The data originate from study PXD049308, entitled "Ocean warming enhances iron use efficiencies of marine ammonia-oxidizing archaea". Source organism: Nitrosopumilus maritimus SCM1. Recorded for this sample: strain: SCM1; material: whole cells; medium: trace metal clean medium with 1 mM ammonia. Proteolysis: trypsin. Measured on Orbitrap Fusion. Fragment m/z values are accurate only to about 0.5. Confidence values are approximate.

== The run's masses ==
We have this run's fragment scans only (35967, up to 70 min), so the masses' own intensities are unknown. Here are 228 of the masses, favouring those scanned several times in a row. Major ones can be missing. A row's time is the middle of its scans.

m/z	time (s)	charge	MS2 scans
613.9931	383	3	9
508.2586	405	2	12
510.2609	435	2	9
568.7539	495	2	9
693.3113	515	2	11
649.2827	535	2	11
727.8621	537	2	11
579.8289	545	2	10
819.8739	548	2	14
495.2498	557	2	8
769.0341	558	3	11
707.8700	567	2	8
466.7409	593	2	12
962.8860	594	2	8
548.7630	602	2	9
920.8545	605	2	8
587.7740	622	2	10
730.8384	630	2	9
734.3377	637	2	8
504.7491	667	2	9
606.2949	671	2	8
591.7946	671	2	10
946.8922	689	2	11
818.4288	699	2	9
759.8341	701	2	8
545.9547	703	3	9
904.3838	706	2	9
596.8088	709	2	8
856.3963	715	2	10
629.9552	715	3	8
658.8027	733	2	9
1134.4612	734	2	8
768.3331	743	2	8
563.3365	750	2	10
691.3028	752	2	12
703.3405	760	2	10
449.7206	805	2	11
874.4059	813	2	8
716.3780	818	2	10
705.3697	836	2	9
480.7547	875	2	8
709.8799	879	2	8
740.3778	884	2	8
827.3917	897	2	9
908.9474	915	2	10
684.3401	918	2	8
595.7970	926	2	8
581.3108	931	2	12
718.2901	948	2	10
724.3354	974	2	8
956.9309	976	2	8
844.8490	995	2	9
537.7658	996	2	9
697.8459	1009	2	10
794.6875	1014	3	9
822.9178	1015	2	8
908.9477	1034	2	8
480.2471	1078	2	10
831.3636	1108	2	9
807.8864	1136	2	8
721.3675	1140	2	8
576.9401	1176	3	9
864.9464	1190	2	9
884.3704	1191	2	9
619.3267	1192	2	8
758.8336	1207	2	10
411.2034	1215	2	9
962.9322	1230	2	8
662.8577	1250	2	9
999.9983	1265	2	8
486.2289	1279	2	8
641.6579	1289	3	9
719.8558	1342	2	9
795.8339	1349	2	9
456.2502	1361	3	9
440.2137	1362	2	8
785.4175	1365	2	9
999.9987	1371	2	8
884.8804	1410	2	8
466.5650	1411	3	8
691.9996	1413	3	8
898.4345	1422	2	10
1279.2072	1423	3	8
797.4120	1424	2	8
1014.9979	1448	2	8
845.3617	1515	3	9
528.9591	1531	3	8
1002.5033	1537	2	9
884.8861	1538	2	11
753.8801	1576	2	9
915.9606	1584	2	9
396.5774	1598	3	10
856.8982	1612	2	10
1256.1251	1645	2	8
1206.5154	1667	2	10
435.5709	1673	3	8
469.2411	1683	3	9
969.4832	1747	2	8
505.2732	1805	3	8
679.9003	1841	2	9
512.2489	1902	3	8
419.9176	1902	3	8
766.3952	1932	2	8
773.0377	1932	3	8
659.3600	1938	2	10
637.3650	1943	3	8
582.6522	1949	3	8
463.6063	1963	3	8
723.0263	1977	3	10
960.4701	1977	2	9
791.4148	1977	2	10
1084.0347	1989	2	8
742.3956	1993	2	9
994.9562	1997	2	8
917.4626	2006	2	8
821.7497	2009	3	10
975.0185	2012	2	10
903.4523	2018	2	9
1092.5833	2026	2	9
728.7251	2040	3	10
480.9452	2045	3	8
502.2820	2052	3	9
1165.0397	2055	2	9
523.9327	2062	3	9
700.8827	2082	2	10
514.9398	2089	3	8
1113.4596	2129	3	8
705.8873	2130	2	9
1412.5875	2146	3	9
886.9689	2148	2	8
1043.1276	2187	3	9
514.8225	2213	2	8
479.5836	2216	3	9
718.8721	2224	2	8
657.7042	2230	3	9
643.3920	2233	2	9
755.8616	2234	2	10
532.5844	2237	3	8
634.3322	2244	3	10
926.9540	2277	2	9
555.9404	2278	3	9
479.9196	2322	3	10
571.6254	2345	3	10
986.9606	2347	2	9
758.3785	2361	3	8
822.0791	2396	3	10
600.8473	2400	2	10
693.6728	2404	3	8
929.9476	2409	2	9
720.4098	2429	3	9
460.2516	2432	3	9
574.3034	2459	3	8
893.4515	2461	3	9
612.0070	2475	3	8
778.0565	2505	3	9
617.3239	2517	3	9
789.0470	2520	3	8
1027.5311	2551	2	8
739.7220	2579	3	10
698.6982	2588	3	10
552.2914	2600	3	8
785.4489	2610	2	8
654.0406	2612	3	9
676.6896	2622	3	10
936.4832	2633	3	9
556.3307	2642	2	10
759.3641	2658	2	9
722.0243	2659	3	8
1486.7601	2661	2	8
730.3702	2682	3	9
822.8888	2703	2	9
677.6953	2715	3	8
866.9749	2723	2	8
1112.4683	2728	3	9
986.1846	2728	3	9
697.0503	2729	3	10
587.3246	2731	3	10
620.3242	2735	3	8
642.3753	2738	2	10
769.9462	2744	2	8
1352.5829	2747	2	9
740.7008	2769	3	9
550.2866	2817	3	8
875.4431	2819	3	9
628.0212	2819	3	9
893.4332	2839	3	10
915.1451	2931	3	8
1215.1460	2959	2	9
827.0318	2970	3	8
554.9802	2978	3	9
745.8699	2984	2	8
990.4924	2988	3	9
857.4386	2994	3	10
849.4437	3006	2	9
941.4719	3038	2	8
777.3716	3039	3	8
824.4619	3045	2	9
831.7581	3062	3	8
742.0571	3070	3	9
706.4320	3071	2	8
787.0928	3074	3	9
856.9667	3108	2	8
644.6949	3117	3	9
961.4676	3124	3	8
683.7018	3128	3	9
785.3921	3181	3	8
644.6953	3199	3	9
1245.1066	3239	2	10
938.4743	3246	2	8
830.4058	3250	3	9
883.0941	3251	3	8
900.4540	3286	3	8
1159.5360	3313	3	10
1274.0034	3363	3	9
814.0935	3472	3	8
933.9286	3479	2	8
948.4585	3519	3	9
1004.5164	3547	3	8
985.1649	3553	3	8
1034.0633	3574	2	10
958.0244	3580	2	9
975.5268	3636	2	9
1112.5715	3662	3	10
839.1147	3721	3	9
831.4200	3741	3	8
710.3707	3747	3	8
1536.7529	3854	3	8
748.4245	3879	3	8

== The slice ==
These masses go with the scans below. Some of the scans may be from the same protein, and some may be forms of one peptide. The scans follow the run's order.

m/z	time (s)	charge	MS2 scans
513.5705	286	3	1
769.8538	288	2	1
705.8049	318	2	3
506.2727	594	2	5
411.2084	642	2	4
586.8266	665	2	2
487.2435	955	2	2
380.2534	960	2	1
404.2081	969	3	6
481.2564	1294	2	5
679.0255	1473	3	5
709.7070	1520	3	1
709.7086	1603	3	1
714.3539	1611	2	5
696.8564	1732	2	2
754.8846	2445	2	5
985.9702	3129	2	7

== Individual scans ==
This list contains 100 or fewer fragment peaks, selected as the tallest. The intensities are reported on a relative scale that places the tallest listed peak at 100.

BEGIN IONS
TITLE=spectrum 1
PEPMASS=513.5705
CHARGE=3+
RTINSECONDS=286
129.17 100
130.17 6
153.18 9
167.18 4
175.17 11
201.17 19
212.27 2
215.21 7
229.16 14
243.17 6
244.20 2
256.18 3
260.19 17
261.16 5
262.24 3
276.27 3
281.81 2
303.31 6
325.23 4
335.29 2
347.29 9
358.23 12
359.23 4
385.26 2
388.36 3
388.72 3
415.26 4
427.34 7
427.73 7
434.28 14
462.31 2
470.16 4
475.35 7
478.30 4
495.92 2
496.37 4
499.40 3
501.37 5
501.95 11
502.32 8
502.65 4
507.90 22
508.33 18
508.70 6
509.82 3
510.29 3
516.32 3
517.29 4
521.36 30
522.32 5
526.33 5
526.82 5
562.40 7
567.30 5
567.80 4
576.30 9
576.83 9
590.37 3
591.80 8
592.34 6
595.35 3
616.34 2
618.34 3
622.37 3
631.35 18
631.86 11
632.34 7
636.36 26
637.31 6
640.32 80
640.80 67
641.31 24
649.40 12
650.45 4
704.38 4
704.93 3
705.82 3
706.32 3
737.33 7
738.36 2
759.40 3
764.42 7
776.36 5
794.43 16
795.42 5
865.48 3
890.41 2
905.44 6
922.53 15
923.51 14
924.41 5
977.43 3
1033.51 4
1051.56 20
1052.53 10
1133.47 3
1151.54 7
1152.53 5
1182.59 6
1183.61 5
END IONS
Sequence: MKPMEGTDSSGDRK
Match probability: 99%
Identified fragments: 129.17 [y1-H2O], 260.19 [b2], 303.31 [y2], 475.35 [y4], 507.90 [precursor-H2O³⁺], 526.33 [y10²⁺], 562.40 [y5], 591.80 [y11²⁺], 631.35 [y6-H2O or y12-H2O²⁺], 640.32 [y12²⁺], 649.40 [y6], 650.45 [y6+i], 704.38 [y13²⁺], 764.42 [y7], 865.48 [y8], 890.41 [b8], 922.53 [y9], 977.43 [b9], 1051.56 [y10], 1052.53 [y10+i], 1182.59 [y11], 1183.61 [y11+i]

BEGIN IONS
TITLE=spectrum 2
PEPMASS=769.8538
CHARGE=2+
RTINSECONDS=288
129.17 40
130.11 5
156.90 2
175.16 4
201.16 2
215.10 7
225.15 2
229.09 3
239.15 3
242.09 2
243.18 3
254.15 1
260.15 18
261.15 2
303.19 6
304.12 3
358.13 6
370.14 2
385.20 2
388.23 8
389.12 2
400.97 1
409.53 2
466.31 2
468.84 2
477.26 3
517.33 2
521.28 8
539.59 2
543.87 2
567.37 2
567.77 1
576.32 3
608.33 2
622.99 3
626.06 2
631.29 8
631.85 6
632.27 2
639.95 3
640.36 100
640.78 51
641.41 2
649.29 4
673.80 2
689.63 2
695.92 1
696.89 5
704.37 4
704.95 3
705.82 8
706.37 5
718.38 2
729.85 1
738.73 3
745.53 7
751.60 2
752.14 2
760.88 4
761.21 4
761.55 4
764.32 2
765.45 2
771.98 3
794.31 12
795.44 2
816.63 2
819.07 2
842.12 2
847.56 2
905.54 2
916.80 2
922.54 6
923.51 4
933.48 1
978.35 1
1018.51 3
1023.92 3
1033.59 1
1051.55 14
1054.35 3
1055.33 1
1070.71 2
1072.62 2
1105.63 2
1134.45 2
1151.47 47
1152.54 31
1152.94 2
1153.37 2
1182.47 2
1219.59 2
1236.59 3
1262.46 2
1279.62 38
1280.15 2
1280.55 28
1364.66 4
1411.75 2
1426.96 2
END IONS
Same neutral mass as scan 1, in a different charge state and at about the same time. Recurring here: that scan's y2, y6, y7, y9, y10, y11, y12²⁺ and y13²⁺.
Sequence: MKPMEGTDSSGDRK
Match probability: 99%
Identified fragments: 129.17 [y1-H2O], 243.18 [b2-NH3], 260.15 [b2], 303.19 [y2], 388.23 [b7²⁺], 631.29 [y6-H2O or y12-H2O²⁺], 640.36 [y12²⁺], 649.29 [y6], 704.37 [y13²⁺], 760.88 [precursor-H2O²⁺], 764.32 [y7], 905.54 [y9-NH3], 922.54 [y9], 923.51 [y9+i], 1051.55 [y10], 1182.47 [y11], 1236.59 [b12], 1279.62 [y12], 1364.66 [a13]

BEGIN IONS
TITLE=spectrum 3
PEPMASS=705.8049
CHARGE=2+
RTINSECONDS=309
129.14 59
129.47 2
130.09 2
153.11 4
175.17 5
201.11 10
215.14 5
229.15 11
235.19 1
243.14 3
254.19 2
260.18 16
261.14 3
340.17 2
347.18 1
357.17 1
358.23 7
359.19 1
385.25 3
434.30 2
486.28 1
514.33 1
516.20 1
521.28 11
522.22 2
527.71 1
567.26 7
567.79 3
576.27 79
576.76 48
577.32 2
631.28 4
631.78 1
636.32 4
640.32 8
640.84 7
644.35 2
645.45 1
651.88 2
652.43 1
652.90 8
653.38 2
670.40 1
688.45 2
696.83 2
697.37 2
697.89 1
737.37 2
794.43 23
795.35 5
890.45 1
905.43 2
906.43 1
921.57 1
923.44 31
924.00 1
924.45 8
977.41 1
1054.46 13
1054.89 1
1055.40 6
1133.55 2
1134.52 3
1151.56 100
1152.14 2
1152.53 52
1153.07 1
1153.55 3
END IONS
Relative to scan 1, the neutral mass is about 128.09 Da lighter. Recurring here: scan 1's b2, b8 and b9. Shifted by that mass: scan 1's y2 to 175.17 (y1 here), y4 to 347.18 (y3 here), y6 to 521.28 (y5 here), y7 to 636.32 (y6 here), y8 to 737.37 (y7 here).
Sequence: MKPMEGTDSSGDR
Match probability: 99%
Identified fragments: 175.17 [y1], 243.14 [b2-NH3], 260.18 [b2], 347.18 [y3], 521.28 [y5], 522.22 [y5+i], 567.26 [y11-H2O²⁺], 576.27 [y11²⁺], 631.28 [y12-H2O²⁺], 636.32 [y6], 640.32 [y12²⁺], 696.83 [precursor-H2O²⁺], 737.37 [y7], 794.43 [y8], 795.35 [y8+i], 890.45 [b8], 905.43 [y9-H2O], 923.44 [y9], 977.41 [b9], 1054.46 [y10], 1133.55 [y11-H2O], 1134.52 [y11-NH3], 1151.56 [y11]

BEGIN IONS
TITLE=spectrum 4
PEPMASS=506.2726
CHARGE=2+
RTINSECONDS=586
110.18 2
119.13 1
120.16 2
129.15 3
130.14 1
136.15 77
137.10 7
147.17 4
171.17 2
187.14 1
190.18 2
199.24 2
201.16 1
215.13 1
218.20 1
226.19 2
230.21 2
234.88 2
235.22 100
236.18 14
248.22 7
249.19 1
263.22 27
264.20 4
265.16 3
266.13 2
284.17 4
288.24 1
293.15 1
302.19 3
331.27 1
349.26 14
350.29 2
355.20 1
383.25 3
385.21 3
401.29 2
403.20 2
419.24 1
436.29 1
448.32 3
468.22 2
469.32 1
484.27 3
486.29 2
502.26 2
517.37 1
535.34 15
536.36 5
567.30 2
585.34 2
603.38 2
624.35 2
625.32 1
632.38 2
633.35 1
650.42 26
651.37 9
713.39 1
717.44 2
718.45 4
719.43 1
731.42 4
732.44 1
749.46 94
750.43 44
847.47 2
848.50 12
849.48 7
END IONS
Sequence: YVVDSVTTK
Match probability: 99%
Identified fragments: 129.15 [y1-H2O], 147.17 [y1], 235.22 [a2], 248.22 [y2], 263.22 [b2], 349.26 [y3], 350.29 [y3+i], 448.32 [y4], 535.34 [y5], 650.42 [y6], 651.37 [y6+i], 731.42 [y7-H2O], 749.46 [y7], 750.43 [y7+i], 847.47 [b8-H2O], 848.50 [y8], 849.48 [y8+i]

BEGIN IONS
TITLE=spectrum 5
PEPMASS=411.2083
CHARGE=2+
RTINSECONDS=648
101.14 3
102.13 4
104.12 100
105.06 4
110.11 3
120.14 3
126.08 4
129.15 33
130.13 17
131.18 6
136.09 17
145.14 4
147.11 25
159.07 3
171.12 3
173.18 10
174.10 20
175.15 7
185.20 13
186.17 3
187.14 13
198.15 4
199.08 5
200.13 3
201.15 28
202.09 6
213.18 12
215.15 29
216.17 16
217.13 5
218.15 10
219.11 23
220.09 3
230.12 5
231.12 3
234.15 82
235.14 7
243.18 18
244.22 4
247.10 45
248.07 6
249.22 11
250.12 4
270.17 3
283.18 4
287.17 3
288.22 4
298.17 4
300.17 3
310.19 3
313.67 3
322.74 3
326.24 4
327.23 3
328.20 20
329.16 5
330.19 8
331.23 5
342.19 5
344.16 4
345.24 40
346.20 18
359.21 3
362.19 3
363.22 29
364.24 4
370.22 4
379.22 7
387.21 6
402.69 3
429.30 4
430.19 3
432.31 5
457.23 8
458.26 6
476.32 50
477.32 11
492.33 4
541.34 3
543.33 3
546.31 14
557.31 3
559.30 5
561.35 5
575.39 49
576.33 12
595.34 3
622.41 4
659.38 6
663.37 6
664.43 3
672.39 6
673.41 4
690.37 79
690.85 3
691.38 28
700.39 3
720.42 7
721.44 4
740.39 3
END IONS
Sequence: MDVLESK
Match probability: 99%
Identified fragments: 129.15 [y1-H2O], 147.11 [y1], 219.11 [a2], 234.15 [y2], 247.10 [b2], 328.20 [b3-H2O], 363.22 [y3], 364.24 [y3+i], 476.32 [y4], 477.32 [y4+i], 557.31 [y5-H2O], 575.39 [y5], 576.33 [y5+i], 672.39 [y6-H2O], 690.37 [y6]

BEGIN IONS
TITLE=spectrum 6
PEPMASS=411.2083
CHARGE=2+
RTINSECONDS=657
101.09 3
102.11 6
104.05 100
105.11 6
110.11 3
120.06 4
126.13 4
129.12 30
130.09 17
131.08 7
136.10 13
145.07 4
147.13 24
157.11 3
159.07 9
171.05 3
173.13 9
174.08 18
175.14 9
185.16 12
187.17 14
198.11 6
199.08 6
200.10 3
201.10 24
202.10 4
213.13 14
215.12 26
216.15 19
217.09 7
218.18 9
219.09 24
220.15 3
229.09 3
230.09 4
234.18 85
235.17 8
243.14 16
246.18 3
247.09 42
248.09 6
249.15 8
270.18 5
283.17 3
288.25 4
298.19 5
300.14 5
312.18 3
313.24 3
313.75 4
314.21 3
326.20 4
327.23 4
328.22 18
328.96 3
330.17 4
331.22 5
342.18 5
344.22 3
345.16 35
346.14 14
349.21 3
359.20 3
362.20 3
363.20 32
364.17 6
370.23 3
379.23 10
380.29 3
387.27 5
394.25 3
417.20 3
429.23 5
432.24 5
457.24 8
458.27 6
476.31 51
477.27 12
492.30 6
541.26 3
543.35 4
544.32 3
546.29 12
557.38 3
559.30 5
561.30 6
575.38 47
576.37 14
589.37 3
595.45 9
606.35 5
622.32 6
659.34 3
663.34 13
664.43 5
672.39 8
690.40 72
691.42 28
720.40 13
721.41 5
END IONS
Same precursor as scan 5 and at about the same time. Recurring here: scan 5's b2, y1, y2, y3, y4, y5 and y6.
Sequence: MDVLESK
Match probability: 99%
Identified fragments: 129.12 [y1-H2O], 147.13 [y1], 219.09 [a2], 229.09 [b2-H2O], 234.18 [y2], 247.09 [b2], 328.22 [b3-H2O], 363.20 [y3], 364.17 [y3+i], 476.31 [y4], 477.27 [y4+i], 557.38 [y5-H2O], 575.38 [y5], 576.37 [y5+i], 672.39 [y6-H2O], 690.40 [y6], 691.42 [y6+i]

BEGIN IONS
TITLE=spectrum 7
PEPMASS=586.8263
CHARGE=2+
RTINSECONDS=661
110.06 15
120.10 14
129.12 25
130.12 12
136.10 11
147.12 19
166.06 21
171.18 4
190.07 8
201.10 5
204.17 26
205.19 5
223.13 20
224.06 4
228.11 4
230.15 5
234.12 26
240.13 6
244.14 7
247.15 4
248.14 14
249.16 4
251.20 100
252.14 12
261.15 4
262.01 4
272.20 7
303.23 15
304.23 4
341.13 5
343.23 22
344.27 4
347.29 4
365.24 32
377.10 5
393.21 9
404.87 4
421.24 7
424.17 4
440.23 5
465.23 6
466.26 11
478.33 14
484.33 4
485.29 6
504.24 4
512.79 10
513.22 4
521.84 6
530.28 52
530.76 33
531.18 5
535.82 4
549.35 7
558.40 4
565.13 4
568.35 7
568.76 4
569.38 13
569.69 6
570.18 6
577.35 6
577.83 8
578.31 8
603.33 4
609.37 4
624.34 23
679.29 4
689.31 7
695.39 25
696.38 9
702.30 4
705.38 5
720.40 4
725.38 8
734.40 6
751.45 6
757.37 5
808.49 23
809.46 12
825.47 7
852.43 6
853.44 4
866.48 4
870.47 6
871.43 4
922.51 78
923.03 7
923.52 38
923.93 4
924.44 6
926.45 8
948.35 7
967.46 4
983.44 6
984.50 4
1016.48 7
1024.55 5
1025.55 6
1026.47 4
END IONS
Sequence: LHNIAGTYVGK
Match probability: 99%
Identified fragments: 110.06 [H immonium], 129.12 [y1-H2O], 136.10 [Y immonium], 147.12 [y1], 204.17 [y2], 223.13 [a2], 234.12 [b2-NH3], 251.20 [b2], 303.23 [y3], 347.29 [b3-H2O], 365.24 [b3], 466.26 [y4], 478.33 [b4], 530.28 [y10²⁺], 624.34 [y6], 689.31 [b7-H2O], 695.39 [y7], 696.38 [y7+i], 808.49 [y8], 809.46 [y8+i], 852.43 [b8-H2O], 870.47 [b8], 922.51 [y9]

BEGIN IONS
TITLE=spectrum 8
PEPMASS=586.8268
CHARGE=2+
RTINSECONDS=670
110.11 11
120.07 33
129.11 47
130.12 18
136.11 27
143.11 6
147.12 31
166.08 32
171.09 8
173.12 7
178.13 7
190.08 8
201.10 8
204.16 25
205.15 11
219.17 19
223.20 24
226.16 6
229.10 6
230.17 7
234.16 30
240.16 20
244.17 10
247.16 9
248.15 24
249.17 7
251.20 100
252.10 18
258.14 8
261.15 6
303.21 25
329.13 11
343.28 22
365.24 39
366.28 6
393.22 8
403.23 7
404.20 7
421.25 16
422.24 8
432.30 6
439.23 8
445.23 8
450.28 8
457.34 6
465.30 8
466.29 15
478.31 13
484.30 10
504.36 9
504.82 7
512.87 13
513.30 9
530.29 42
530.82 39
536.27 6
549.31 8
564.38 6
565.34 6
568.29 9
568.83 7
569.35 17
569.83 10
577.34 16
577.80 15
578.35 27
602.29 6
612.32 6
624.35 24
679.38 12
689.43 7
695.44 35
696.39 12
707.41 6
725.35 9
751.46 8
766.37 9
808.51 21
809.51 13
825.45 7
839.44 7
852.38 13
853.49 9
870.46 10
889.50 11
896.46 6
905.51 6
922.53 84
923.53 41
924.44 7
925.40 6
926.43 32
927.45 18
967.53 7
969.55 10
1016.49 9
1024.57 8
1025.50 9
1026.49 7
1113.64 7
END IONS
The same precursor as scan 7 and at about the same time. The peaks in common include that scan's y2, y3, y4, y6, y7, y8, y9 and y10²⁺.
Sequence: LHNIAGTYVGK
Match probability: 99%
Identified fragments: 110.11 [H immonium], 129.11 [y1-H2O], 136.11 [Y immonium], 147.12 [y1], 204.16 [y2], 223.20 [a2], 251.20 [b2], 303.21 [y3], 365.24 [b3], 366.28 [b3+i], 450.28 [a4], 466.29 [y4], 478.31 [b4], 530.29 [y10²⁺], 577.80 [precursor-H2O²⁺], 624.35 [y6], 679.38 [a7], 689.43 [b7-H2O], 695.44 [y7], 696.39 [y7+i], 707.41 [b7], 808.51 [y8], 809.51 [y8+i], 852.38 [b8-H2O], 853.49 [b8-H2O+i], 870.46 [b8], 905.51 [y9-NH3], 922.53 [y9], 923.53 [y9+i], 969.55 [b9]

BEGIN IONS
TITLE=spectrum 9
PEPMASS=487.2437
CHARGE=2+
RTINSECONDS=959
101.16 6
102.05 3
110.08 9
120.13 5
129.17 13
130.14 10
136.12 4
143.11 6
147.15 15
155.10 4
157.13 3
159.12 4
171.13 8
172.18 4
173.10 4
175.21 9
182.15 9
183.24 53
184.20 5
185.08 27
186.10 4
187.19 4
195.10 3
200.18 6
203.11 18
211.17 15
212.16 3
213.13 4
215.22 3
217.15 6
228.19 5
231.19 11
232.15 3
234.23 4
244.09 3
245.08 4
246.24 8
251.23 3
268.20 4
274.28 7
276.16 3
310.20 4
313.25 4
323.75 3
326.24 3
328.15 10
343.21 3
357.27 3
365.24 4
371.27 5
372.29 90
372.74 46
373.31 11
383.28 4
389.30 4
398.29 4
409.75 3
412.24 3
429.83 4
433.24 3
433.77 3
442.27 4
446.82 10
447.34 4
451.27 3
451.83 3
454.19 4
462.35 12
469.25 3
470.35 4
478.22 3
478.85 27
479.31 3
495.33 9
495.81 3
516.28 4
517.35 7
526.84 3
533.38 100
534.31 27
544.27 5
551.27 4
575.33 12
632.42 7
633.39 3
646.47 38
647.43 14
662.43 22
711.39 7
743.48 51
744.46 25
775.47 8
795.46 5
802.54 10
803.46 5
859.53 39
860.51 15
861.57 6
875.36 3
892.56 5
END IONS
Sequence: DDPIC[+57.0215]VVR
Match probability: 99%
Identified fragments: 157.13 [y1-H2O], 175.21 [y1], 203.11 [a2], 213.13 [b2-H2O], 231.19 [b2], 274.28 [y2], 310.20 [b3-H2O], 328.15 [b3], 372.29 [y6²⁺], 373.31 [y3], 516.28 [y4-NH3], 533.38 [y4], 534.31 [y4+i], 646.47 [y5], 647.43 [y5+i], 743.48 [y6], 744.46 [y6+i]

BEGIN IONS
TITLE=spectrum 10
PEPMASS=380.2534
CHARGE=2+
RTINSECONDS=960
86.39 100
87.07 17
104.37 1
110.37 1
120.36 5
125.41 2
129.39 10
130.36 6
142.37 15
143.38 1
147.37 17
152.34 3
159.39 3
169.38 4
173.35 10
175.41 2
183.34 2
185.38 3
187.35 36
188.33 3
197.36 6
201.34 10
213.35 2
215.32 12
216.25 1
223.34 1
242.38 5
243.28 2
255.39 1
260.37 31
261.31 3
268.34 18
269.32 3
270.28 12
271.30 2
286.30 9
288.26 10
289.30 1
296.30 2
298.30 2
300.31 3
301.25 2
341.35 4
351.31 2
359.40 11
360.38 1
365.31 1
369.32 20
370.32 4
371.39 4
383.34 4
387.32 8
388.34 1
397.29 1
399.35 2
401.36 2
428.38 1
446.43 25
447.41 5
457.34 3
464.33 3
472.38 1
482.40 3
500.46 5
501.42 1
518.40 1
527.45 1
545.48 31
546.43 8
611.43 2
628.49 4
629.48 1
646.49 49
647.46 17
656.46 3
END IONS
Sequence: ITVSVIK
Match probability: 99%
Identified fragments: 147.37 [y1], 187.35 [a2], 197.36 [b2-H2O], 215.32 [b2], 242.38 [y2-H2O], 260.37 [y2], 286.30 [a3], 296.30 [b3-H2O], 341.35 [y3-H2O], 359.40 [y3], 360.38 [y3+i], 371.39 [precursor-H2O²⁺], 383.34 [b4-H2O], 446.43 [y4], 447.41 [y4+i], 482.40 [b5-H2O], 500.46 [b5], 501.42 [b5+i], 545.48 [y5], 546.43 [y5+i], 628.49 [y6-H2O], 646.49 [y6], 647.46 [y6+i]

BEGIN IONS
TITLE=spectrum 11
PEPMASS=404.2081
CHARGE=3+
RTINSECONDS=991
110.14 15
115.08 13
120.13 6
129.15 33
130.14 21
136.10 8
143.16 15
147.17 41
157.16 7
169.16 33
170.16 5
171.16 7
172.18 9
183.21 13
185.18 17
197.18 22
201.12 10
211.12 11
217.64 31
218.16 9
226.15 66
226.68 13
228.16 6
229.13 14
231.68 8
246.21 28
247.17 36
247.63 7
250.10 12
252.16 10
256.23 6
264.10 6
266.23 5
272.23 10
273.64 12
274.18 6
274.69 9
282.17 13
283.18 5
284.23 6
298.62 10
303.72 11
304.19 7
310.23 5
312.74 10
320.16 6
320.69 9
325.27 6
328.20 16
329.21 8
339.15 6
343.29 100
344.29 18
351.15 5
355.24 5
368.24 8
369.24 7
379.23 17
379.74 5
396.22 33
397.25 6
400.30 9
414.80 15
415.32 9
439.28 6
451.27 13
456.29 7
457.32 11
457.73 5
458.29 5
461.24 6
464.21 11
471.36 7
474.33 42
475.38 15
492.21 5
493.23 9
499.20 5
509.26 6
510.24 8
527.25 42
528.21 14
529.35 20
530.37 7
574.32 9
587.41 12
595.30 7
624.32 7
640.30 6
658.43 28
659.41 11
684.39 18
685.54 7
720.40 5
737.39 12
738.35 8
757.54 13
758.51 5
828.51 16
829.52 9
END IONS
Sequence: GSHNMPLMPVK
Match probability: 99%
Identified fragments: 110.14 [H immonium], 129.15 [y1-H2O], 147.17 [y1], 172.18 [y3²⁺], 246.21 [y2], 282.17 [b3], 312.74 [b6²⁺], 325.27 [y3-H2O], 343.29 [y3], 368.24 [a4], 396.22 [b4], 397.25 [b4+i], 457.32 [y4-NH3], 474.33 [y4], 475.38 [y4+i], 509.26 [b5-H2O], 527.25 [b5], 528.21 [b5+i], 587.41 [y5], 624.32 [b6], 684.39 [y6], 685.54 [y6+i], 737.39 [b7], 738.35 [b7+i]

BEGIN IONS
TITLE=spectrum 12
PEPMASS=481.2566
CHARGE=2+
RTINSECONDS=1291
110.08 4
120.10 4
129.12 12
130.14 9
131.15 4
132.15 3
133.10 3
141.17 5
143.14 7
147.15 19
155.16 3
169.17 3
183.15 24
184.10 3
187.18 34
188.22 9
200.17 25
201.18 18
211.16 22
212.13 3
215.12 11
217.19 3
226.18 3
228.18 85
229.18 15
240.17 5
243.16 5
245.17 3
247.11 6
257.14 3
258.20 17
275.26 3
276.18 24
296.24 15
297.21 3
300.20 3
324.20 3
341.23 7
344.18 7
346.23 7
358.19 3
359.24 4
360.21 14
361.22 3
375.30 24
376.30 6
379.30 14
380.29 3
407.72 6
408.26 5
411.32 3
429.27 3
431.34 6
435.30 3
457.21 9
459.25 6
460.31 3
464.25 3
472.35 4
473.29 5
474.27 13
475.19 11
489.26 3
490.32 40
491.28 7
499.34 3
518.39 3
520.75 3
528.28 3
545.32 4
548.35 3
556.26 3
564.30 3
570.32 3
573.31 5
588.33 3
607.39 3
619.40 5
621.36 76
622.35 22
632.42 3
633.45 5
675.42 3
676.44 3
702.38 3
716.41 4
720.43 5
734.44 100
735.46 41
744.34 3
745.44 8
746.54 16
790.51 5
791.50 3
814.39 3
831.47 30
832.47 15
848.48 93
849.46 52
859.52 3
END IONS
Sequence: INIMDVEK
Match probability: 99%
Identified fragments: 129.12 [y1-H2O], 147.15 [y1], 200.17 [a2], 211.16 [b2-NH3], 228.18 [b2], 258.20 [y2-H2O], 276.18 [y2], 324.20 [b3-NH3], 341.23 [b3], 375.30 [y3], 376.30 [y3+i], 490.32 [y4], 491.28 [y4+i], 570.32 [b5-NH3], 621.36 [y5], 622.35 [y5+i], 716.41 [y6-H2O], 734.44 [y6], 735.46 [y6+i], 831.47 [y7-NH3], 832.47 [y7-NH3+i], 848.48 [y7], 849.46 [y7+i]

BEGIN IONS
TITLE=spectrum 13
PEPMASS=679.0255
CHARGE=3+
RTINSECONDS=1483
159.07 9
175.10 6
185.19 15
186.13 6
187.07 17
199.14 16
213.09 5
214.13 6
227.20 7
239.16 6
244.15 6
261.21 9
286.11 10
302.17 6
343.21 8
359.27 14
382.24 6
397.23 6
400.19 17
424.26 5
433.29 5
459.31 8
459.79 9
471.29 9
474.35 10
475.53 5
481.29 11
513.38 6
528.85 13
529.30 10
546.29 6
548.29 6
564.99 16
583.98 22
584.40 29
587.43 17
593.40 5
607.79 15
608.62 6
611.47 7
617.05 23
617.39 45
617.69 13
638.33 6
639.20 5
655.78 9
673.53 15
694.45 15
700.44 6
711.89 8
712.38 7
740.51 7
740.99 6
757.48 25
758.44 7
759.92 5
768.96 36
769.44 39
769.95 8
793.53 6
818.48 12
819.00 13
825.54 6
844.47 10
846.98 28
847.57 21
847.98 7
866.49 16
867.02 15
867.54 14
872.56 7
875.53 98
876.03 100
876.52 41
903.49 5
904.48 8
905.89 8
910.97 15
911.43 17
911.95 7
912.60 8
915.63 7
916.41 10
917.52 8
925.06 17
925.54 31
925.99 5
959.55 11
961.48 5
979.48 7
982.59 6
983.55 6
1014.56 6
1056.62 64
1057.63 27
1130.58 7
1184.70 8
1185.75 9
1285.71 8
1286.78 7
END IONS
Sequence: ADVGGVGGHTKPSDGLLDAIR
Match probability: 99%
Identified fragments: 159.07 [a2], 175.10 [y1], 187.07 [b2], 286.11 [b3], 343.21 [b4], 359.27 [y3], 382.24 [b5-H2O], 400.19 [b5], 471.29 [a6], 474.35 [y4], 481.29 [b6-H2O or b11-H2O²⁺], 528.85 [y10²⁺], 564.99 [y17³⁺], 587.43 [y5], 617.39 [y19³⁺], 700.44 [y6], 711.89 [y13²⁺], 757.48 [y7], 758.44 [y7+i], 768.96 [y15²⁺], 818.48 [y16²⁺], 846.98 [y17²⁺], 872.56 [y8], 875.53 [y18²⁺], 925.06 [y19²⁺], 959.55 [y9], 961.48 [b11-H2O], 979.48 [b11], 982.59 [y20²⁺], 1056.62 [y10], 1057.63 [y10+i], 1184.70 [y11], 1285.71 [y12], 1286.78 [y12+i]

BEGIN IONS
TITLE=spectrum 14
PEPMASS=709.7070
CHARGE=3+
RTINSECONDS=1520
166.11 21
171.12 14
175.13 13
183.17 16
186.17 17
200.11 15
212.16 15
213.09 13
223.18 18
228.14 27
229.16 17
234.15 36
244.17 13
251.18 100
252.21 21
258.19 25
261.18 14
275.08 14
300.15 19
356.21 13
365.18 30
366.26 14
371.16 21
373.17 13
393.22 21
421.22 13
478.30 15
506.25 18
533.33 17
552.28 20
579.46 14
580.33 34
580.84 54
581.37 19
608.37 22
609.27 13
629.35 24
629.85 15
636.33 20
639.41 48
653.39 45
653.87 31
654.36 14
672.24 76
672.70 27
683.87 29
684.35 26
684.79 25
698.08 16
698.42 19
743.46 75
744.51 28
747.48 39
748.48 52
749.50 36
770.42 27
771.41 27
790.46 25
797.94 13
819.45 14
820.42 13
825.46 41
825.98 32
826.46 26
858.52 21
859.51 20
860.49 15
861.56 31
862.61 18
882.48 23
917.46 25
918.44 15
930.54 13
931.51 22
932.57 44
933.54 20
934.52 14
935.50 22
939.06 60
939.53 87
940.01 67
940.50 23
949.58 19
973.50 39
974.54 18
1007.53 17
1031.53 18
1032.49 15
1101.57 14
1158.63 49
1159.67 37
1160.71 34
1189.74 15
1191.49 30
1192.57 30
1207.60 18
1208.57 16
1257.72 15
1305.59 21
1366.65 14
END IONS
Relative to scan 8, this peptide measures about 954.46 Da heavier. The peaks in common include scan 8's b2, b3 and b4. Shifted by that mass, divided by the ion's charge: that scan's y1 to 1101.57 (y9 here), y2 to 1158.63 (y10 here), y3 to 1257.72 (y11 here), y10²⁺ to 1007.53 (y18²⁺ here).
Sequence: LHNIAGTYVGKDDPIC[+57.0215]VVR
Match probability: 99%
Identified fragments: 175.13 [y1], 183.17 [b3²⁺], 223.18 [a2], 251.18 [b2], 356.21 [y3-NH3], 365.18 [b3], 373.17 [y3], 478.30 [b4], 533.33 [y4], 629.35 [y11²⁺ or y5-NH3], 672.24 [y18³⁺], 743.46 [y6], 744.51 [y6+i], 797.94 [b15²⁺], 825.46 [y15²⁺], 858.52 [y7], 939.06 [y17²⁺], 973.50 [y8], 974.54 [y8+i], 1007.53 [y18²⁺], 1101.57 [y9], 1158.63 [y10], 1159.67 [y10+i], 1257.72 [y11]

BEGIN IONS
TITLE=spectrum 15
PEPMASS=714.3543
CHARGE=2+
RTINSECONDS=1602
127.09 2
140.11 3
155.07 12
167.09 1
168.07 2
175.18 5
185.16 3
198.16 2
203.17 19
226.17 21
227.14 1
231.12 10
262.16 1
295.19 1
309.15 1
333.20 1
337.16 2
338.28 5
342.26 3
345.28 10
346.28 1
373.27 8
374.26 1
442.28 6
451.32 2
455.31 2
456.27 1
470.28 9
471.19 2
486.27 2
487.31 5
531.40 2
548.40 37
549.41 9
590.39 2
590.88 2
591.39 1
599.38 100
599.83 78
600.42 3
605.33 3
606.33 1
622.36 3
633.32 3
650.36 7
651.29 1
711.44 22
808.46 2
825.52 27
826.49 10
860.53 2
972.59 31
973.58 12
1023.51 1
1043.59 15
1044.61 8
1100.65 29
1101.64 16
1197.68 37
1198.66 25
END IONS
Sequence: TEPGAFNYPIYR
Match probability: 99%
Identified fragments: 175.18 [y1], 203.17 [a2], 231.12 [b2], 338.28 [y2], 451.32 [y3], 531.40 [y4-NH3], 548.40 [y4], 549.41 [y4+i], 599.38 [y10²⁺], 711.44 [y5], 825.52 [y6], 826.49 [y6+i], 972.59 [y7], 973.58 [y7+i], 1043.59 [y8], 1044.61 [y8+i], 1100.65 [y9], 1101.64 [y9+i], 1197.68 [y10], 1198.66 [y10+i]

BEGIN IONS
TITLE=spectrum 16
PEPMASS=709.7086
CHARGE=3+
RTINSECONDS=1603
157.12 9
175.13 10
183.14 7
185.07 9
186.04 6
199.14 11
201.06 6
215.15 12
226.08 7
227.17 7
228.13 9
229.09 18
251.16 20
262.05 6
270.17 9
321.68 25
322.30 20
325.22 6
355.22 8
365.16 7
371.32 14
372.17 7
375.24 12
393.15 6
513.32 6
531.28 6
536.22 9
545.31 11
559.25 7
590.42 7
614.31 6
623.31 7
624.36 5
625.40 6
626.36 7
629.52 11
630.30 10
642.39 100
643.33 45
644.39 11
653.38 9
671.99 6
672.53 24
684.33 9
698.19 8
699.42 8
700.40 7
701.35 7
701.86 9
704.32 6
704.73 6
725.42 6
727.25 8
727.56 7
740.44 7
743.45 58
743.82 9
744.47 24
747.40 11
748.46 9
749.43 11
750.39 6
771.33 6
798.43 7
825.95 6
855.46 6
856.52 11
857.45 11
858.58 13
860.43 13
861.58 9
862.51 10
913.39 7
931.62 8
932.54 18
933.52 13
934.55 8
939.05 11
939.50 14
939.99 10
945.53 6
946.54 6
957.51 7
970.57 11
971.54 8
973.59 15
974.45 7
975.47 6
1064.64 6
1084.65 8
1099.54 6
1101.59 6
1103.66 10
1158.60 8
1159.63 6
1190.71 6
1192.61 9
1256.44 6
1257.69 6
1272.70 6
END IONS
The same precursor as scan 14. Shared peaks include that scan's y1, y6, y7, y8, y9, y10, y11 and y17²⁺.
Sequence: LHNIAGTYVGKDDPIC[+57.0215]VVR
Match probability: 99%
Identified fragments: 157.12 [y1-H2O], 175.13 [y1], 251.16 [b2], 355.22 [y3-H2O], 365.16 [b3], 531.28 [b5-H2O], 629.52 [y11²⁺], 743.45 [y6], 858.58 [y7], 939.05 [y17²⁺], 973.59 [y8], 974.45 [y8+i], 1101.59 [y9], 1158.60 [y10], 1159.63 [y10+i], 1257.69 [y11]

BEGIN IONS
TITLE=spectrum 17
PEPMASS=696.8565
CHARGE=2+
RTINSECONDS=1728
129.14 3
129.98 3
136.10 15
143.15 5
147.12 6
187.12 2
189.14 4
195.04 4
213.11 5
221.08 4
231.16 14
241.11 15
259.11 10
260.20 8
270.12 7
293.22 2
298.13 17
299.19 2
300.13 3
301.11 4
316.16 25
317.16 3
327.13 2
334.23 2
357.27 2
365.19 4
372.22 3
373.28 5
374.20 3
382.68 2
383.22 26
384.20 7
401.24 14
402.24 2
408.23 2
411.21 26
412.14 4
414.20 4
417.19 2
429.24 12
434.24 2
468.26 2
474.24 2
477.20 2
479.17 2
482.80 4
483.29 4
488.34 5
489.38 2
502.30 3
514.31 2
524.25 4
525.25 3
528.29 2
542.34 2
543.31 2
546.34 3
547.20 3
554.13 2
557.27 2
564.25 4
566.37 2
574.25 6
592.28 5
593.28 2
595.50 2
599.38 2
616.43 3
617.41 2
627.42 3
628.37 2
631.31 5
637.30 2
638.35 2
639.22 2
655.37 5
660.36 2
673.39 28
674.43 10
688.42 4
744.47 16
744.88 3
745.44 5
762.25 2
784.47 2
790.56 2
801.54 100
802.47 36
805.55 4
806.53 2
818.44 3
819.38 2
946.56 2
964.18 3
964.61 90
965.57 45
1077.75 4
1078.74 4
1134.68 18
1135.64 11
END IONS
Sequence: EEGLYGAGQDLLK
Match probability: 99%
Identified fragments: 129.14 [y1-H2O], 136.10 [Y immonium], 147.12 [y1], 231.16 [a2], 241.11 [b2-H2O], 259.11 [b2], 260.20 [y2], 298.13 [b3-H2O], 316.16 [b3], 373.28 [y3], 401.24 [a4 or y8²⁺], 411.21 [b4-H2O], 412.14 [b4-H2O+i], 429.24 [b4], 482.80 [y9²⁺], 488.34 [y4], 489.38 [y4+i], 564.25 [a5], 574.25 [b5-H2O], 592.28 [b5], 593.28 [b5+i], 599.38 [y5-NH3], 616.43 [y5], 617.41 [y5+i], 631.31 [b6-H2O], 655.37 [y6-H2O], 673.39 [y6], 674.43 [y6+i], 744.47 [y7], 784.47 [y8-NH3], 801.54 [y8], 802.47 [y8+i], 964.61 [y9], 965.57 [y9+i], 1134.68 [y11], 1135.64 [y11+i]

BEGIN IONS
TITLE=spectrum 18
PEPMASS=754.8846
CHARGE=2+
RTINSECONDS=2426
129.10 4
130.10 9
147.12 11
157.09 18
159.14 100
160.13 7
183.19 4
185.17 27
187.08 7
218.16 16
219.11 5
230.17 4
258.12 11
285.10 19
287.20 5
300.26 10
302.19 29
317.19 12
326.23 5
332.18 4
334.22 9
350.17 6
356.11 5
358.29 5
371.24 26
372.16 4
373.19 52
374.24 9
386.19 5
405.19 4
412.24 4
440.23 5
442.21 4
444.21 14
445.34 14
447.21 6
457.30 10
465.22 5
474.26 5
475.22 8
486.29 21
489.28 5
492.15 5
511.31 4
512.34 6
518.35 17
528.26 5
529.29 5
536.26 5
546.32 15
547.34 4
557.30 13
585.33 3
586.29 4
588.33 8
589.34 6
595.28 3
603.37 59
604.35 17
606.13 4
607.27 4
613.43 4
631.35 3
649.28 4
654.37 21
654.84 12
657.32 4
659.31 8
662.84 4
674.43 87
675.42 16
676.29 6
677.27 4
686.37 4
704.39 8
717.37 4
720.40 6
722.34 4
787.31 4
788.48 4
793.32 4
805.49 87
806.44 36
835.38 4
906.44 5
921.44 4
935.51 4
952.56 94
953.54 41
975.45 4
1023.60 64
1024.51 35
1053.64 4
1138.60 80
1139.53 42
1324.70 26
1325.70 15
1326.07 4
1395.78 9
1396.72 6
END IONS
Sequence: LAWDAFMAGTQVAK
Match probability: 99%
Identified fragments: 129.10 [y1-H2O], 130.10 [y1-NH3], 147.12 [y1], 157.09 [a2], 159.14 [W immonium], 185.17 [b2], 218.16 [y2], 300.26 [y3-NH3], 317.19 [y3], 371.24 [b3], 372.16 [b3+i], 445.34 [y4], 486.29 [b4], 512.34 [y10²⁺], 528.26 [y5-H2O], 546.32 [y5], 547.34 [y5+i], 557.30 [b5], 585.33 [y6-H2O], 586.29 [y6-NH3], 603.37 [y6], 604.35 [y6+i], 657.32 [y7-NH3], 662.84 [y12²⁺], 674.43 [y7], 675.42 [y7+i], 686.37 [b6-H2O], 704.39 [b6], 788.48 [y8-NH3], 805.49 [y8], 806.44 [y8+i], 835.38 [b7], 906.44 [b8], 952.56 [y9], 953.54 [y9+i], 1023.60 [y10], 1024.51 [y10+i], 1138.60 [y11], 1139.53 [y11+i], 1324.70 [y12], 1325.70 [y12+i], 1395.78 [y13], 1396.72 [y13+i]

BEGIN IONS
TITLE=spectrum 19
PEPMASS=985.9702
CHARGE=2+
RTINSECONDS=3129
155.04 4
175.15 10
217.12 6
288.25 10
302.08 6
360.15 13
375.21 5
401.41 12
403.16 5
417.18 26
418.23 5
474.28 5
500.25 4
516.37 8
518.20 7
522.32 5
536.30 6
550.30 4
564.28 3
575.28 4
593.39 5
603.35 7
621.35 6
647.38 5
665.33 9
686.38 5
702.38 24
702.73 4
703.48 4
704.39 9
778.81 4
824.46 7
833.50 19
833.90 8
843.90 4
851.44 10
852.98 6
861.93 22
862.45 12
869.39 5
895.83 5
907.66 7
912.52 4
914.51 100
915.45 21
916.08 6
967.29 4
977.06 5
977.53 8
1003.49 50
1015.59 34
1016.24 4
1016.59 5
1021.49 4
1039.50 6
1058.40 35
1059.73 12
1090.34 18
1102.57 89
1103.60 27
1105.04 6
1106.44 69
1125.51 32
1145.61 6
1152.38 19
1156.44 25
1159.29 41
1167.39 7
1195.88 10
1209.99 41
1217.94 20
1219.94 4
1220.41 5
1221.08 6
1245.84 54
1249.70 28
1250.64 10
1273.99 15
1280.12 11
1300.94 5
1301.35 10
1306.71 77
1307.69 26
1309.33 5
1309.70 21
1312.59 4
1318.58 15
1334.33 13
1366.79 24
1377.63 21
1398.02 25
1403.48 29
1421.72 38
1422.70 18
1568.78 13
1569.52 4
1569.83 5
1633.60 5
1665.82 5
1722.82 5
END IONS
Sequence: FTGPFDGFSTPDWDLIR
Match probability: 99%
Identified fragments: 175.15 [y1], 288.25 [y2], 375.21 [a4], 401.41 [y3], 403.16 [b4], 516.37 [y4], 522.32 [a5], 550.30 [b5], 647.38 [b6-H2O], 665.33 [b6], 702.38 [y5], 704.39 [b7-H2O], 824.46 [y14-H2O²⁺], 833.50 [y14²⁺], 851.44 [b8-H2O], 852.98 [y15-H2O²⁺], 861.93 [y15²⁺], 869.39 [b8], 912.52 [y16²⁺], 914.51 [y7], 915.45 [y7+i], 977.06 [precursor-H2O²⁺], 1015.59 [y8], 1039.50 [b10-H2O], 1102.57 [y9], 1103.60 [y9+i], 1249.70 [y10], 1250.64 [y10+i], 1306.71 [y11], 1307.69 [y11+i], 1421.72 [y12], 1422.70 [y12+i], 1568.78 [y13], 1722.82 [y15]

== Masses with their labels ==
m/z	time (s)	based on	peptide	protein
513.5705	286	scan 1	MKPMEGTDSSGDRK	fbp
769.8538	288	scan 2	MKPMEGTDSSGDRK	fbp
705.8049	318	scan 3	MKPMEGTDSSGDR	fbp
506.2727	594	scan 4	YVVDSVTTK	fbp
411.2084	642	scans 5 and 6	MDVLESK	fbp
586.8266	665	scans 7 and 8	LHNIAGTYVGK	fbp
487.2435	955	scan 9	DDPIC[+57.0215]VVR	fbp
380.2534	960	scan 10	ITVSVIK	fbp
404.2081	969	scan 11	GSHNMPLMPVK	fbp
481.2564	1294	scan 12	INIMDVEK	fbp
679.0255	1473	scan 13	ADVGGVGGHTKPSDGLLDAIR	fbp
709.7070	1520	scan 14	LHNIAGTYVGKDDPIC[+57.0215]VVR	fbp
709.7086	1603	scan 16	LHNIAGTYVGKDDPIC[+57.0215]VVR	fbp
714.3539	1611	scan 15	TEPGAFNYPIYR	fbp
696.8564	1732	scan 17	EEGLYGAGQDLLK	fbp
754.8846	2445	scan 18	LAWDAFMAGTQVAK	fbp
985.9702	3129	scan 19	FTGPFDGFSTPDWDLIR	fbp

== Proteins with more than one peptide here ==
- Scans 1, 2, 3, 4, 5, 6, 7, 8, 9, 10, 11, 12, 13, 14, 15, 16, 17, 18 and 19: 15 peptides of Fructose-1,6-bisphosphate aldolase/phosphatase (fbp, A9A3J9). These scans cover residues 6-33, 73-99, 134-145, 168-175, 200-208, 221-239, 266-276, 302-318 and 354-374 of its 381 residues.